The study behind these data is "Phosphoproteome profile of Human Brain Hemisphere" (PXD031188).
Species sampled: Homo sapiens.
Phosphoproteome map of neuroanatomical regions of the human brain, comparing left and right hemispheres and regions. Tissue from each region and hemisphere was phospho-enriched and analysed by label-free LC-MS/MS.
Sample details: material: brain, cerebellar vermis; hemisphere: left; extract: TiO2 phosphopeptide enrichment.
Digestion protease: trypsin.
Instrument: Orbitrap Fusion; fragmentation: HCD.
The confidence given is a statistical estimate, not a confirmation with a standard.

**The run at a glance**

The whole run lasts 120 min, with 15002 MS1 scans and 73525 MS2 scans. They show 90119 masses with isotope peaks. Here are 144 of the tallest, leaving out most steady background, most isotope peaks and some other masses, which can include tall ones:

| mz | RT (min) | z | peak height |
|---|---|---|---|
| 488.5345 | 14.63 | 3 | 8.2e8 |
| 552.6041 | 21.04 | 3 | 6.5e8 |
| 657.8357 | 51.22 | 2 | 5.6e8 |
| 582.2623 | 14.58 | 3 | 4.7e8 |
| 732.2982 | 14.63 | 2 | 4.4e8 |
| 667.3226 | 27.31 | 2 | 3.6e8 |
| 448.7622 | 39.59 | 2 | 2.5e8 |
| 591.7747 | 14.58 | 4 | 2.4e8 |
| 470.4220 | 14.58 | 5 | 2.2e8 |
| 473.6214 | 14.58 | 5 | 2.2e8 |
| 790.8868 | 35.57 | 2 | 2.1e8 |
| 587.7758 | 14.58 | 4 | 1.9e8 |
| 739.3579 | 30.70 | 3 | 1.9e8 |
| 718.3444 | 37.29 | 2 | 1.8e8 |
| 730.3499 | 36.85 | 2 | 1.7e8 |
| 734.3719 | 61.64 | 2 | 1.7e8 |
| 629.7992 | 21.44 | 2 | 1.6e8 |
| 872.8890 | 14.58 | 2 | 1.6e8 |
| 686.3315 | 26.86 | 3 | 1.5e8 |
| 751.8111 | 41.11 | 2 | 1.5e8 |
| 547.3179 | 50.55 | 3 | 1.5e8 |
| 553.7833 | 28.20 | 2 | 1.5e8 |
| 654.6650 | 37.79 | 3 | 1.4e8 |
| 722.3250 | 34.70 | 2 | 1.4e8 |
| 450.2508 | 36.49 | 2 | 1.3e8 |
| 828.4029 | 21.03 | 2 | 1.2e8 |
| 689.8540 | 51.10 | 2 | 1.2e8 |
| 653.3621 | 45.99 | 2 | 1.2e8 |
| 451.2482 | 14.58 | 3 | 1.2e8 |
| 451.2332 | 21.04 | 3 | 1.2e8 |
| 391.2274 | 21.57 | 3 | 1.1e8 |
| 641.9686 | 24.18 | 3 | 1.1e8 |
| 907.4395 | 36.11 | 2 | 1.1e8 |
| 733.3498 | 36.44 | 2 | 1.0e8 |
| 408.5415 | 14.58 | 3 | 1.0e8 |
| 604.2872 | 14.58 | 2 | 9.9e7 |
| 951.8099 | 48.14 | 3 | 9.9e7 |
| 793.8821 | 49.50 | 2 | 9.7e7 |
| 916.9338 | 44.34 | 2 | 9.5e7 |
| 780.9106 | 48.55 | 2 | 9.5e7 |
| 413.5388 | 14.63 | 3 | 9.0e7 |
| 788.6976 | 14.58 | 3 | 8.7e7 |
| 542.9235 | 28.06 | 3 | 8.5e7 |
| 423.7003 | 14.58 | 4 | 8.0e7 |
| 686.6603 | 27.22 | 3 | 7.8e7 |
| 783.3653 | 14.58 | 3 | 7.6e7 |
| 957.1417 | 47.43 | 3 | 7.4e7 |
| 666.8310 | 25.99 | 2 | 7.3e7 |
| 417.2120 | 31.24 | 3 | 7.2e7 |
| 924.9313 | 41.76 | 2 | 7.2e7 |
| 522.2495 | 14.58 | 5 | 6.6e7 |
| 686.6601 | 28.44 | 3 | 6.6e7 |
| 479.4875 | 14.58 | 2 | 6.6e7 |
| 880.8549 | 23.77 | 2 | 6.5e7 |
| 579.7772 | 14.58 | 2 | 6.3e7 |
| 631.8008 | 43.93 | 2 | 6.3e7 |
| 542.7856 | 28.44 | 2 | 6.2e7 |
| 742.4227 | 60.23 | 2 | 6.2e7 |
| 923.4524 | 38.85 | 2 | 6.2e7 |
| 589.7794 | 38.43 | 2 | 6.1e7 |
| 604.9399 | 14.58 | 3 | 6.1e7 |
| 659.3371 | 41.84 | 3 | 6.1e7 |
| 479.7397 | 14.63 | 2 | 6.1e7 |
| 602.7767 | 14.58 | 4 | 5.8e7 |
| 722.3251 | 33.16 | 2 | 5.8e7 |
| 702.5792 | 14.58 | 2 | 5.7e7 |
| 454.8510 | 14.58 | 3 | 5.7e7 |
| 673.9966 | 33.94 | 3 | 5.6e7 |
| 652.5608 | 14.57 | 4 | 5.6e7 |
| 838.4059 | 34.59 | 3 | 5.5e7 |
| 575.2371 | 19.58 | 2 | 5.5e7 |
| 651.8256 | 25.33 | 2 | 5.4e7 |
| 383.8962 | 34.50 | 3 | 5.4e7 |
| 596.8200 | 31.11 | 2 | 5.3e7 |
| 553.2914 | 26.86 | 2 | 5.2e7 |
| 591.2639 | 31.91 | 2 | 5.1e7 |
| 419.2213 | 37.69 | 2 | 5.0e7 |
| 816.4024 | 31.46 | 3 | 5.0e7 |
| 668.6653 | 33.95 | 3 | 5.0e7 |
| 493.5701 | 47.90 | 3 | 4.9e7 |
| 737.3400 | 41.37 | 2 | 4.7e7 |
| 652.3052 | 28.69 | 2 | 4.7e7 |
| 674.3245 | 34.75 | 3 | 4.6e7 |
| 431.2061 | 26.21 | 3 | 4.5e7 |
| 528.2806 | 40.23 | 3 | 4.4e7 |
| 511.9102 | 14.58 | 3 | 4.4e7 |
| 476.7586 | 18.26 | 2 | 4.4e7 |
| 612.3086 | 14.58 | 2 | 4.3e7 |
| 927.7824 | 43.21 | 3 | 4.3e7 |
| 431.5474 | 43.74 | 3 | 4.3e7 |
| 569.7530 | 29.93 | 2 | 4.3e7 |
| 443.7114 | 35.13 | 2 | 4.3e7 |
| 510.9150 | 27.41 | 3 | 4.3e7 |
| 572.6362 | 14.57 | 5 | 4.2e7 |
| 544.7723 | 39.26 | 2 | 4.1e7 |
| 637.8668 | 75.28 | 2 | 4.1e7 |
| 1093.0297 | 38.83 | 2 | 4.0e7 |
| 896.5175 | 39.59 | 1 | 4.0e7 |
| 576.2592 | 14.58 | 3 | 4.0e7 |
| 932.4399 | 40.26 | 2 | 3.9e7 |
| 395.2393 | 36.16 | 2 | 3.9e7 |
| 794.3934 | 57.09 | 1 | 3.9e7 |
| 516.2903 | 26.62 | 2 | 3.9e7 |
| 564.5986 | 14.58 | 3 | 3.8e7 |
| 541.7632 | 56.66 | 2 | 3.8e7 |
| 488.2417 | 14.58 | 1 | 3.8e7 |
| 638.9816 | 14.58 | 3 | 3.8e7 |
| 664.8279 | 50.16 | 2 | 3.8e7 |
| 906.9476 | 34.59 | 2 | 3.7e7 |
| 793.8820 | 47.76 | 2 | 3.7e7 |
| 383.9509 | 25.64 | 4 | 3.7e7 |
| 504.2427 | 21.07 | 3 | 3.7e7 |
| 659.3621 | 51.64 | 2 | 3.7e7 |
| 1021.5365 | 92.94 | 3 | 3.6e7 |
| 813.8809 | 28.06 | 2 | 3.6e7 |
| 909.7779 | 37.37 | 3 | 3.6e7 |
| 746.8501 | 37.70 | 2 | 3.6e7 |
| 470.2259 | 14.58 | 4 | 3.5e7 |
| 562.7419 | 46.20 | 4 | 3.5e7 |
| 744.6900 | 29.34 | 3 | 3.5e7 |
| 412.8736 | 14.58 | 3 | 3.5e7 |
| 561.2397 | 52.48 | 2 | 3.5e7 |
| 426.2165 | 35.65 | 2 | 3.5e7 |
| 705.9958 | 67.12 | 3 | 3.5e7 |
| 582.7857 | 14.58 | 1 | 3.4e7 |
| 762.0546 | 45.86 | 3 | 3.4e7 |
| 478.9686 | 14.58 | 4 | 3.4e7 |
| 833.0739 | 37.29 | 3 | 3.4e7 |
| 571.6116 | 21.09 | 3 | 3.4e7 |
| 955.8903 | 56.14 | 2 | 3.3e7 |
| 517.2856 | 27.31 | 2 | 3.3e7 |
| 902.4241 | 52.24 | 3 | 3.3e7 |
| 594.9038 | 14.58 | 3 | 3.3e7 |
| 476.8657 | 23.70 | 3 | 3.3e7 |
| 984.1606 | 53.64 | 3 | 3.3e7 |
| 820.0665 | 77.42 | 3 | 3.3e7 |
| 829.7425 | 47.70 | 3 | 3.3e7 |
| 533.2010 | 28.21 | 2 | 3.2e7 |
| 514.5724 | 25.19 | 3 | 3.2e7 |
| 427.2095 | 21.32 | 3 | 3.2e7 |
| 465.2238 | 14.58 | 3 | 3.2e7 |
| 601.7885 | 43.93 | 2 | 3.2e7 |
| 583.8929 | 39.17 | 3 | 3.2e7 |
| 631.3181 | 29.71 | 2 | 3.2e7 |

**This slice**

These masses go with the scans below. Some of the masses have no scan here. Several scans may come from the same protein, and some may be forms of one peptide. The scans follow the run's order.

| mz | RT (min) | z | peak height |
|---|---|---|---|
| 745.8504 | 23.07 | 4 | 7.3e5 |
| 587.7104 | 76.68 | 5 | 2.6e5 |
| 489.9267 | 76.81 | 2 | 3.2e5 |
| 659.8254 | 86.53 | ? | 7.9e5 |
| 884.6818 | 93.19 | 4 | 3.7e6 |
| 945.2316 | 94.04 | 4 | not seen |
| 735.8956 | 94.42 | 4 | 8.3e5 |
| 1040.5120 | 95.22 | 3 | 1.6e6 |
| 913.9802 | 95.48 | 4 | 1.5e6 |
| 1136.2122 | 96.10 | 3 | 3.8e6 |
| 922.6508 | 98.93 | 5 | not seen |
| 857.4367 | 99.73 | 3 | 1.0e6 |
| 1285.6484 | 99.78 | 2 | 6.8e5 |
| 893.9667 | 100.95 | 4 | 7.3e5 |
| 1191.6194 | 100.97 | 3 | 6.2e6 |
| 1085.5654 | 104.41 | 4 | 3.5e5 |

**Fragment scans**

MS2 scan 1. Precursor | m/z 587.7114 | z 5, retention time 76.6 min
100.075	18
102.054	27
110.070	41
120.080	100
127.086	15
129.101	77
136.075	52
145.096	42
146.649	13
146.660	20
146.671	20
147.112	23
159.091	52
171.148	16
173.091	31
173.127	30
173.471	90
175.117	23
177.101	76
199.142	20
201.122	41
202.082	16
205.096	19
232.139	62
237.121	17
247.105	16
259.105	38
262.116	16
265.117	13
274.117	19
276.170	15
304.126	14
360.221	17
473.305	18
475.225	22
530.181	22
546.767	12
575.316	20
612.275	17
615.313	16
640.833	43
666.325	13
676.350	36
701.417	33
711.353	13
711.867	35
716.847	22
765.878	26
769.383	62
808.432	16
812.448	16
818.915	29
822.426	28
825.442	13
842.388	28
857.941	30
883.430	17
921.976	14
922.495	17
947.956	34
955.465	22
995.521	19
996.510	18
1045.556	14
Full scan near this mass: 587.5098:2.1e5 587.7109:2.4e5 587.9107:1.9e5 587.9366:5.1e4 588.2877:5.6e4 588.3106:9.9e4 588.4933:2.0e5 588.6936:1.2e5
Assignments:
ion	m/z
y1 +R	175.117
y4 +GNE	475.225
y5 +H	612.275
y6 +V	711.353
y7 +M	842.388
y8 +L	955.465
y9++ +H	546.767
y10++ +H	615.313
y13++ +VTT	765.878
y14++ +L	822.426
y15++ +A	857.941
y16++ +K	921.976
y17++ +F	995.521
b2 +AT	173.091
a2	145.096
imm. E	102.054
imm. H	110.070
imm. F	120.080
imm. W	159.091
First choice: ATNSSWVVVFKALVTTHHLMVHGNER with an M+1 precursor, 0.98
From: Clathrin coat assembly protein AP180 (SNAP91, O60641)

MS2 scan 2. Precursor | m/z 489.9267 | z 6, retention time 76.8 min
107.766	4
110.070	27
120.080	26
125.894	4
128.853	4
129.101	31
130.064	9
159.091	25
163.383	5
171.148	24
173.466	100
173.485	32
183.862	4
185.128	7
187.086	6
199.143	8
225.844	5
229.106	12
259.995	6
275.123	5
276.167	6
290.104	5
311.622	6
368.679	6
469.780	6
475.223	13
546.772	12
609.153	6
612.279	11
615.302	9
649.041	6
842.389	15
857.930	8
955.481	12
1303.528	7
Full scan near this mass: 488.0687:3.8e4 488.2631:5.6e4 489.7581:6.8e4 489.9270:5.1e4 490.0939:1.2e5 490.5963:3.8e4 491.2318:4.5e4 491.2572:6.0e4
Assignments:
ion	m/z
y4	475.223
y5 +H	612.279
y7 +MV	842.389
y8 +L	955.481
y9++ +H	546.772
y10++ +H	615.302
y15++	857.930
y4-H2O++	229.106
imm. H	110.070
imm. F	120.080
imm. W	159.091
First choice: ATNSSWVVVFKALVTTHHLMVHGNER with an M+1 precursor, 0.90
From: Clathrin coat assembly protein AP180 (SNAP91, O60641)

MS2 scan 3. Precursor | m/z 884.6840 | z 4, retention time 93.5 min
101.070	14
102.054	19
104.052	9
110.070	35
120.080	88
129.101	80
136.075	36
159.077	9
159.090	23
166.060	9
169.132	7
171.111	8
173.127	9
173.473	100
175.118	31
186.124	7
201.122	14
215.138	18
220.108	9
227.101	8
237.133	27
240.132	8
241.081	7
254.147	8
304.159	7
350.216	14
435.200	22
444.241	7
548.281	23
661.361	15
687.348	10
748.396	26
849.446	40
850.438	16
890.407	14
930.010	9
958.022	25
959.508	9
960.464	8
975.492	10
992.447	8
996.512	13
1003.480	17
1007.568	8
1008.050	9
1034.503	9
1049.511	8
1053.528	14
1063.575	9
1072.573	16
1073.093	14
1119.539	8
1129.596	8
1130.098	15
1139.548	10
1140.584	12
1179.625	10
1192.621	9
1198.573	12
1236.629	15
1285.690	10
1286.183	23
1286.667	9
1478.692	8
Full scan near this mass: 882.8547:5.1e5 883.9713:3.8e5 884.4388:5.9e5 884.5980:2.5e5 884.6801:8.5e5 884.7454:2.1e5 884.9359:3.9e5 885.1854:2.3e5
Assignments:
ion	m/z
y1 +R	175.118
y2 +E	304.159
y3 +M	435.200
y4 +L	548.281
y5 +L	661.361
y6 +S	748.396
y7 +T	849.446
y8 +F	996.512
y9 +G	1053.528
b4	444.241
b8	890.407
b9 +L	1003.480
imm. Q	101.070
imm. E	102.054
imm. M	104.052
imm. H	110.070
imm. F	120.080
First choice: KLSDQC[Carbamidomethyl]TGLQGFLVFHSFGGGTGSGFTSLLMER with an M+1 precursor, 0.55 or KLSDQC[Carbamidomethyl]TGLQ[Deamidated]GFLVFHSFGGGTGSGFTSLLMER, 0.30
The 1 Da shift has two readings: isotope or deamidation.
From: Tubulin alpha-4A chain (TUBA4A, P68366)

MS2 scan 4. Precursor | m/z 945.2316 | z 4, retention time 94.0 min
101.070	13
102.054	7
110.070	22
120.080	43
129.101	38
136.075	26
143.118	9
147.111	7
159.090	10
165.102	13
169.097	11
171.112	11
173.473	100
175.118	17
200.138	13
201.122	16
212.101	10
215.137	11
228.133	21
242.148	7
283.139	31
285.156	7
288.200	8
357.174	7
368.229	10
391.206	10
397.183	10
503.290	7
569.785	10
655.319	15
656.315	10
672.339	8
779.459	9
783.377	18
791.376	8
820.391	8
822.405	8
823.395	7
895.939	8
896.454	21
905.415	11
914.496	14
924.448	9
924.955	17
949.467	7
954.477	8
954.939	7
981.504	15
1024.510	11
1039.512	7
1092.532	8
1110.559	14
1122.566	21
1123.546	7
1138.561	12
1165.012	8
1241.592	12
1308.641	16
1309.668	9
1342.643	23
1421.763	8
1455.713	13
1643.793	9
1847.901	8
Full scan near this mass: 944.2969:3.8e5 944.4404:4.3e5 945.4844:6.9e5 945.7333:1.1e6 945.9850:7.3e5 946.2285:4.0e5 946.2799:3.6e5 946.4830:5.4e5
Assignments:
ion	m/z
y1 +R	175.118
y2 +I	288.200
y3 +C	391.206
y6 +KFI	779.459
y8 +SD	981.504
y9 +E	1110.559
y10 +M	1241.592
y11 +T	1342.643
y12 +L	1455.713
y14 +ST	1643.793
y14++	822.405
y15++ +F	895.939
y16 +G	1847.901
y16++	924.448
b5	655.319
b6 +Q	783.377
b7 +L	896.454
b8 +Q	1024.510
b9 +N	1138.561
b9++	569.785
b11 +LG	1308.641
b12 +I	1421.763
y9-H2O	1092.532
NPA internal	283.139
NLG internal	285.156
NPAN internal	397.183
imm. Q	101.070
imm. E	102.054
imm. H	110.070
imm. F	120.080
y16++ M+1	924.955
First choice: FQEHLQLQNLGINPANIGFSTLTMESDKFICIR, 0.99
From: Clathrin heavy chain 1 (CLTC, Q00610)

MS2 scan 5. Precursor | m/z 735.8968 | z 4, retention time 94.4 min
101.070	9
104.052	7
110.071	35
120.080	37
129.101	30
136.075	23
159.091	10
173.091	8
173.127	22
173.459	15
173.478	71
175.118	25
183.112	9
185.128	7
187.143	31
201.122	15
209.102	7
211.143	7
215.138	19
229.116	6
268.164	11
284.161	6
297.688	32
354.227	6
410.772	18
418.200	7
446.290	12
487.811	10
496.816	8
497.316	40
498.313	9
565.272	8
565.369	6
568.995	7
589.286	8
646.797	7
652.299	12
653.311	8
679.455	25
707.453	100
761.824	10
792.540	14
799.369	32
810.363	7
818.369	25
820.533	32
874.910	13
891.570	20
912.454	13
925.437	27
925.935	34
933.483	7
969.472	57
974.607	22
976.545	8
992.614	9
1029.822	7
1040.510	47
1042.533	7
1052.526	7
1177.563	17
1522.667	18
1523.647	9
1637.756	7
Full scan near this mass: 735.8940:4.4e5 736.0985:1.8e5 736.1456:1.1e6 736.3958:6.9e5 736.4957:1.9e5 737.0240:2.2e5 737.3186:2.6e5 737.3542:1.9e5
Assignments:
ion	m/z
y1 +R	175.118
y3 +QD	418.200
y4 +F	565.272
y5 +S	652.299
y6 +F	799.369
y7 +I	912.454
y8 +G	969.472
y9 +A	1040.510
y10 +H	1177.563
y10++	589.286
y11++ +D	646.797
y13++ +DD	761.824
y14++ +L	818.369
y15++ +I	874.910
y16++ +T	925.437
b5	497.316
b6++ +P	297.688
b7 +L	707.453
b7++	354.227
b8 +L	820.533
b8++	410.772
b9 +A	891.570
b9++	446.290
b10 +T	992.614
b10++	496.816
b10-H2O	974.607
b10-H2O++	487.811
a7	679.455
a8	792.540
AT internal	173.091
TV-CO internal	173.127
TV-H2O internal	183.112
LA internal	185.128
TI-CO internal	187.143
TV internal	201.122
HA internal	209.102
PL internal	211.143
TI internal	215.138
LD internal	229.116
VAP internal	268.164
imm. Q	101.070
imm. H	110.071
imm. F	120.080
y16++ M+1	925.935
First choice: GRLVAPLLATVTILDDDHAGIFSFQDR, 0.99
From: Sodium/calcium exchanger 2 (SLC8A2, Q9UPR5)

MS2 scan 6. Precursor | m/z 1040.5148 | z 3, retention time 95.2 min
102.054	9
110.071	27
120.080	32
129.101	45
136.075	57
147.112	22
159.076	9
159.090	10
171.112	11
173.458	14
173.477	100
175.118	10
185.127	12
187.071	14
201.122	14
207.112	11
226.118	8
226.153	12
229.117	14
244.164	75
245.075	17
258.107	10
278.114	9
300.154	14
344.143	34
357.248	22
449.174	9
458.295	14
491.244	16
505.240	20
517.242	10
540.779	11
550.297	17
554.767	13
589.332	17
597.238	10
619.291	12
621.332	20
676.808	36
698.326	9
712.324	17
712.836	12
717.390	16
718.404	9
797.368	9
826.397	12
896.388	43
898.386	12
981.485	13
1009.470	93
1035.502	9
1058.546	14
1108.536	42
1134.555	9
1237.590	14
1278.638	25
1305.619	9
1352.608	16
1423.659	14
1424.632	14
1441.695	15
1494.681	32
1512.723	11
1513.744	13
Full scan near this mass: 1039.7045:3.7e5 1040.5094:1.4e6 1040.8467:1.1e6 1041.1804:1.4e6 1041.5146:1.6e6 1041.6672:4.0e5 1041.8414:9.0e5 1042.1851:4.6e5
Assignments:
ion	m/z
y1 +K	147.112
y2 +P	244.164
y3 +L	357.248
y4 +T	458.295
y5 +M	589.332
y6 +Q	717.390
y9 +NNI	1058.546
y11 +GY	1278.638
y12 +Y	1441.695
y13 +A	1512.723
b2 +AD	187.071
b3 +I	300.154
b5 +IH	550.297
b6 +A	621.332
b8 +C[Carbamidomethyl]D	896.388
b9 +I	1009.470
b9++	505.240
b10 +V	1108.536
b10++	554.767
b11 +E	1237.590
b11++	619.291
b12 +D	1352.608
b12++	676.808
b13 +A	1423.659
b13++	712.324
b14 +A	1494.681
y1-H2O	129.101
y2-H2O	226.153
y12-NH3++	712.836
a2	159.076
AI internal	185.127
DI-CO internal	201.122
DI internal	229.117
ED internal	245.075
DAA internal	258.107
YN internal	278.114
VED internal	344.143
GYNN internal	449.174
imm. E	102.054
imm. H	110.071
imm. Y	136.075
First choice: ADIIHAC[Carbamidomethyl]DIVEDAAIAYGYNNIQMTLPK, 0.99
From: Phenylalanine--tRNA ligase beta subunit (FARSB, Q9NSD9)

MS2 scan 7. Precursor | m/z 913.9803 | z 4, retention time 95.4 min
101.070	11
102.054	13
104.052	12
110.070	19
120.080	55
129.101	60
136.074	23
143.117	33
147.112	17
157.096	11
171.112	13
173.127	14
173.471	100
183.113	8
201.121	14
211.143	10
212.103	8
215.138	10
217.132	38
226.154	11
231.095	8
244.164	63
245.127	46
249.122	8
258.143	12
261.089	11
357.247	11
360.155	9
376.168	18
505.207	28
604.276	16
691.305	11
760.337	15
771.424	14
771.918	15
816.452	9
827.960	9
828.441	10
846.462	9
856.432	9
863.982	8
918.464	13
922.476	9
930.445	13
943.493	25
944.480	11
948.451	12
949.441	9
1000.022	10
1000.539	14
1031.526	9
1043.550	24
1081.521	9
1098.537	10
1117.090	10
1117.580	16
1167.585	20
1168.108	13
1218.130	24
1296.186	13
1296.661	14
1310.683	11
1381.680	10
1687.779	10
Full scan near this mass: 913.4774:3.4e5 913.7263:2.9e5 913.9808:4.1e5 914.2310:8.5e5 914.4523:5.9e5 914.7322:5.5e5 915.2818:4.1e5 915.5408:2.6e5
Assignments:
ion	m/z
y1 +K	147.112
y2 +P	244.164
y3 +L	357.247
y14++	771.424
y15++ +L	827.960
y17++ +C[Carbamidomethyl]A	943.493
y19++ +SL	1043.550
y20++ +F	1117.090
y22++ +TT	1218.130
y24++ +GV	1296.186
b2 +AV	171.112
b9	948.451
y1-H2O	129.101
y2-H2O	226.154
b9-H2O	930.445
a2	143.117
SLG internal	258.143
MEV internal	360.155
PFM internal	376.168
PFME internal	505.207
PFMEV internal	604.276
PFMEVS internal	691.305
imm. E	102.054
imm. M	104.052
imm. H	110.070
imm. F	120.080
y14++ M+1	771.918
First choice: AVPFMEVSSLGVTTFSLC[Carbamidomethyl]ALGIDRFHVATSTLPK with an M+1 precursor, 0.90
From: G-protein coupled receptor 37-like 1 (GPR37L1, O60883)

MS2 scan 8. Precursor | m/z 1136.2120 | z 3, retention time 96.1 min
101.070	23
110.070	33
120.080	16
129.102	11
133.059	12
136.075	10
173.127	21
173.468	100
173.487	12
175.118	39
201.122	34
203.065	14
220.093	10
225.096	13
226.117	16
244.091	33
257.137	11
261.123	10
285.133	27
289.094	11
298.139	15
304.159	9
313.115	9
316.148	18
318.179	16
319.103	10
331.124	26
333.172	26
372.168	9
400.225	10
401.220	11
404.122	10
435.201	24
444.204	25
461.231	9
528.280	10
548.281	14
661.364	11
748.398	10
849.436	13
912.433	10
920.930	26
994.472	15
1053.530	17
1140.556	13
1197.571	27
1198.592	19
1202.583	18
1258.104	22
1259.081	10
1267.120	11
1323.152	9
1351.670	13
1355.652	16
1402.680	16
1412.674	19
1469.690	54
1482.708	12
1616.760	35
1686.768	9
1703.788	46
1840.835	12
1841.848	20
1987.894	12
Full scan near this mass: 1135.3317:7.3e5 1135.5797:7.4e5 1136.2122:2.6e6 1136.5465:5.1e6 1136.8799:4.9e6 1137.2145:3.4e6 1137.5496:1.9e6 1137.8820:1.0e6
Assignments:
ion	m/z
y1 +R	175.118
y2 +E	304.159
y3 +M	435.201
y4 +L	548.281
y5 +L	661.364
y6 +S	748.398
y7 +T	849.436
y9 +GF	1053.530
y10 +S	1140.556
y11 +G	1197.571
y13 +GT	1355.652
y14 +G	1412.674
y15 +G	1469.690
y16 +F	1616.760
y18 +HS	1840.835
y18++	920.930
y19 +F	1987.894
y19++	994.472
y23++	1202.583
y25++ +LQ	1323.152
y26++ +G	1351.670
b2 +LS	201.122
b3 +D	316.148
b4 +Q	444.204
b15	1703.788
y24-NH3++	1258.104
b3-H2O	298.139
b15-NH3	1686.768
a2	173.127
SD internal	203.065
HS internal	225.096
DQ internal	244.091
FH-CO internal	257.137
FH internal	285.133
QC[Carbamidomethyl] internal	289.094
GFL internal	318.179
C[Carbamidomethyl]TG internal	319.103
SDQ internal	331.124
DQC[Carbamidomethyl] internal	404.122
imm. Q	101.070
imm. H	110.070
imm. F	120.080
y18 M+1	1841.848
First choice: LSDQC[Carbamidomethyl]TGLQGFLVFHSFGGGTGSGFTSLLMER, 0.99
From: Tubulin alpha-4A chain (TUBA4A, P68366)

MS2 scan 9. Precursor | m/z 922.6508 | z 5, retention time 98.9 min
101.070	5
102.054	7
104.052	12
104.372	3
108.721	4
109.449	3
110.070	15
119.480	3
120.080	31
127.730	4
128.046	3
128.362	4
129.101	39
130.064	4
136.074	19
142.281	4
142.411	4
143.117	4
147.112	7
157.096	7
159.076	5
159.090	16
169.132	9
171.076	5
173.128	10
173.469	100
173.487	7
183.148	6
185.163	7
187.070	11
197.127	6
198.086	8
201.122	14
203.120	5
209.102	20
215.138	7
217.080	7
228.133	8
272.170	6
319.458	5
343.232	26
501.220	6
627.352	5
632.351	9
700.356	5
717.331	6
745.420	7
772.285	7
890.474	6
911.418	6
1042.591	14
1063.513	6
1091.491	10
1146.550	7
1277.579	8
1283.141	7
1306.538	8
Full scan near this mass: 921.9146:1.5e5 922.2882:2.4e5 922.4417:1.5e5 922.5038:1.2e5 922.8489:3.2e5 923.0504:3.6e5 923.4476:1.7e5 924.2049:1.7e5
Assignments:
ion	m/z
y1 +K	147.112
y3 +PV	343.232
y10	1091.491
y11 +W	1277.579
b2 +AH	209.102
b7	772.285
b12++	717.331
y1-H2O	129.101
imm. Q	101.070
imm. E	102.054
imm. M	104.052
imm. H	110.070
imm. F	120.080
imm. Y	136.074
imm. W	159.090
First choice: AHTMTDDVTFWKWISLNTVALVTDNAVYHWSMEGESQPVK with an M+2 precursor, 0.55
From: Clathrin heavy chain 1 (CLTC, Q00610), if the peptide is right

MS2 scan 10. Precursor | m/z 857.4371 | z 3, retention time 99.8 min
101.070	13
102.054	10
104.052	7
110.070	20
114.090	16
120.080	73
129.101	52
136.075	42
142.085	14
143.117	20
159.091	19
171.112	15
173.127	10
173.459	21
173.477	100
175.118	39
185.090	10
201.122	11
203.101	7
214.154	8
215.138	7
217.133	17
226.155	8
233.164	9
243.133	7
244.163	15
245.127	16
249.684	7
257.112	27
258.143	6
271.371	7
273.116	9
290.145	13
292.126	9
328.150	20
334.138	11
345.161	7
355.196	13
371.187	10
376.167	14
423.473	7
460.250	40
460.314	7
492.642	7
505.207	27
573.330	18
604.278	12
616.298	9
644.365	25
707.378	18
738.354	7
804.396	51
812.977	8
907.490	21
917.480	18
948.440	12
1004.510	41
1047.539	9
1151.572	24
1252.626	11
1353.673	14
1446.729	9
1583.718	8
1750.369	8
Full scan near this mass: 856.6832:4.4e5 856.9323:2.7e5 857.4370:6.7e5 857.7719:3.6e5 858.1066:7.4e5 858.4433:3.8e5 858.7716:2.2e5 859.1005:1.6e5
Assignments:
ion	m/z
y1 +R	175.118
y2 +D	290.145
y4 +GI	460.250
y5 +L	573.330
y6 +A	644.365
y7 +C[Carbamidomethyl]	804.396
y8 +L	917.480
y9 +S	1004.510
y10 +F	1151.572
y11 +T	1252.626
y12 +T	1353.673
b2 +AV	171.112
b9	948.440
y2-NH3	273.116
a2	143.117
SLG internal	258.143
PFM internal	376.167
PFME internal	505.207
PFMEV internal	604.278
imm. E	102.054
imm. M	104.052
imm. F	120.080
First choice: AVPFMEVSSLGVTTFSLC[Carbamidomethyl]ALGIDR, 0.99
From: G-protein coupled receptor 37-like 1 (GPR37L1, O60883)

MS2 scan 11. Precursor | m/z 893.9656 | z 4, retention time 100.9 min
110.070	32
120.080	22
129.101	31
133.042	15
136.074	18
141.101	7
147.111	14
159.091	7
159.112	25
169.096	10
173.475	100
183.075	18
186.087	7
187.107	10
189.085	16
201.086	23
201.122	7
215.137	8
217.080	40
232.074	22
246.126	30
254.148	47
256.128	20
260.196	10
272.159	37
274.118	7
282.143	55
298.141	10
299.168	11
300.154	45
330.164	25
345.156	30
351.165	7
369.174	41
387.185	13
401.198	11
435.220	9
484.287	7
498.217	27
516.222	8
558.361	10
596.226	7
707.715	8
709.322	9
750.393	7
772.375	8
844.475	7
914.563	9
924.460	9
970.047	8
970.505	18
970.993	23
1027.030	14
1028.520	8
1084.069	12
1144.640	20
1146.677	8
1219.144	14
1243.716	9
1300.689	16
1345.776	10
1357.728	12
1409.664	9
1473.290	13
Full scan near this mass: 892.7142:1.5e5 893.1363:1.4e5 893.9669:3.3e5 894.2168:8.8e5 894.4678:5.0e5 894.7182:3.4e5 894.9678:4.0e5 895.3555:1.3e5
Assignments:
ion	m/z
y1 +K	147.111
y2 +I	260.196
y5 +NAL	558.361
y8 +DKI	914.563
y10 +TE	1144.640
y11 +V	1243.716
y17++	970.505
y18++ +L	1027.030
y22++	1219.144
y23++ +Y	1300.689
b2 +[Acetyl]-AS	201.086
b3 +V	300.154
b4 +S	387.185
b5 +E	516.222
y1-H2O	129.101
b2-H2O	183.075
b3-H2O	282.143
b4-H2O	369.174
b5-H2O	498.217
a3	272.159
INA internal	299.168
SEL internal	330.164
LAC[Carbamidomethyl] internal	345.156
SELA internal	401.198
IYSA internal	435.220
imm. H	110.070
imm. C(cam)	133.042
imm. Y	136.074
First choice: [Acetyl]-ASVSELAC[Carbamidomethyl]IYSALILHDDEVTVTEDKINALIK, 0.90
From: Large ribosomal subunit protein P1 (RPLP1, P05386)

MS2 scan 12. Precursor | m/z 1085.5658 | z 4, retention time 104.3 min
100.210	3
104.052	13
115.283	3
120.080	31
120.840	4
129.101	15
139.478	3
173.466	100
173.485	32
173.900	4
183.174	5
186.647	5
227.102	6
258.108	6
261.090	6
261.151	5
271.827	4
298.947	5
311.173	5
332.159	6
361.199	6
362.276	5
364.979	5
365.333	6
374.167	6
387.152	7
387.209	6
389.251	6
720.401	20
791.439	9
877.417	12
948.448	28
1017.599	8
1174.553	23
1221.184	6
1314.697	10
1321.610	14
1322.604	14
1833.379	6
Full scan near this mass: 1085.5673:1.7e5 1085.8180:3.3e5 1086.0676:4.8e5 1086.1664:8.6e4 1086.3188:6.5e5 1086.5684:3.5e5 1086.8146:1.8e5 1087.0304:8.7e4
Assignments:
ion	m/z
y3 +GGK	261.151
y4 +K	389.251
y7 +PYA	720.401
y8 +A	791.439
y10 +LL	1017.599
y23++	1221.184
b8	877.417
b9 +A	948.448
b11 +PE	1174.553
b12 +F	1321.610
y1-H2O	129.101
APY internal	332.159
PEF internal	374.167
imm. M	104.052
imm. F	120.080
b12 M+1	1322.604
First choice: [Gln->pyro-Glu]-QFAPIHAEAPEFMEMSVEQEILVTGIKVVDLLAPYAKGGK, 0.90
From: ATP synthase F(1) complex subunit beta, mitochondrial (ATP5F1B, P06576)

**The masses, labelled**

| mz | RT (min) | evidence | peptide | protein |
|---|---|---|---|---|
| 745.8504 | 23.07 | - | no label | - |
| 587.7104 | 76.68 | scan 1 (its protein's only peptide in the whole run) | ATNSSWVVVFKALVTTHHLMVHGNER with an M+1 precursor | SNAP91 (rests on one peptide) |
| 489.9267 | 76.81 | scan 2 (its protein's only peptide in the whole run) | ATNSSWVVVFKALVTTHHLMVHGNER with an M+1 precursor | SNAP91 (rests on one peptide) |
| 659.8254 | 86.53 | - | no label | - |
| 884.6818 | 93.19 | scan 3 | KLSDQC[Carbamidomethyl]TGLQGFLVFHSFGGGTGSGFTSLLMER with an M+1 precursor (uncertain) | TUBA4A |
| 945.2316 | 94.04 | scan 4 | FQEHLQLQNLGINPANIGFSTLTMESDKFICIR | CLTC |
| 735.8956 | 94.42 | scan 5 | GRLVAPLLATVTILDDDHAGIFSFQDR | SLC8A2 |
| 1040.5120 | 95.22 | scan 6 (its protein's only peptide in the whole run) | ADIIHAC[Carbamidomethyl]DIVEDAAIAYGYNNIQMTLPK | FARSB (rests on one peptide) |
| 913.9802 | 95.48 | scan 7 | AVPFMEVSSLGVTTFSLC[Carbamidomethyl]ALGIDRFHVATSTLPK with an M+1 precursor | GPR37L1 |
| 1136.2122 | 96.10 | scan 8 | LSDQC[Carbamidomethyl]TGLQGFLVFHSFGGGTGSGFTSLLMER | TUBA4A |
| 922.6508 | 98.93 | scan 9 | AHTMTDDVTFWKWISLNTVALVTDNAVYHWSMEGESQPVK with an M+2 precursor (uncertain) | CLTC, if the peptide is right |
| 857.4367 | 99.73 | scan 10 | AVPFMEVSSLGVTTFSLC[Carbamidomethyl]ALGIDR | GPR37L1 |
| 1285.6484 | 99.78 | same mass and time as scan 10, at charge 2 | AVPFMEVSSLGVTTFSLC[Carbamidomethyl]ALGIDR | GPR37L1 |
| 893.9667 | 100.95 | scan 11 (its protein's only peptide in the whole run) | [Acetyl]-ASVSELAC[Carbamidomethyl]IYSALILHDDEVTVTEDKINALIK | RPLP1 (rests on one peptide) |
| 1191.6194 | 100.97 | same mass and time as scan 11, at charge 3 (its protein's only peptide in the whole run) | [Acetyl]-ASVSELAC[Carbamidomethyl]IYSALILHDDEVTVTEDKINALIK | RPLP1 (rests on one peptide) |
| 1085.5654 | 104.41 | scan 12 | [Gln->pyro-Glu]-QFAPIHAEAPEFMEMSVEQEILVTGIKVVDLLAPYAKGGK | ATP5F1B |

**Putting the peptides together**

- Scans 3 and 8: 2 peptides of Tubulin alpha-4A chain (TUBA4A, P68366). These scans cover residues 124-156 of its 448 residues.
- Scans 7 and 10: 2 peptides of G-protein coupled receptor 37-like 1 (GPR37L1, O60883). These scans cover residues 205-238 of its 481 residues.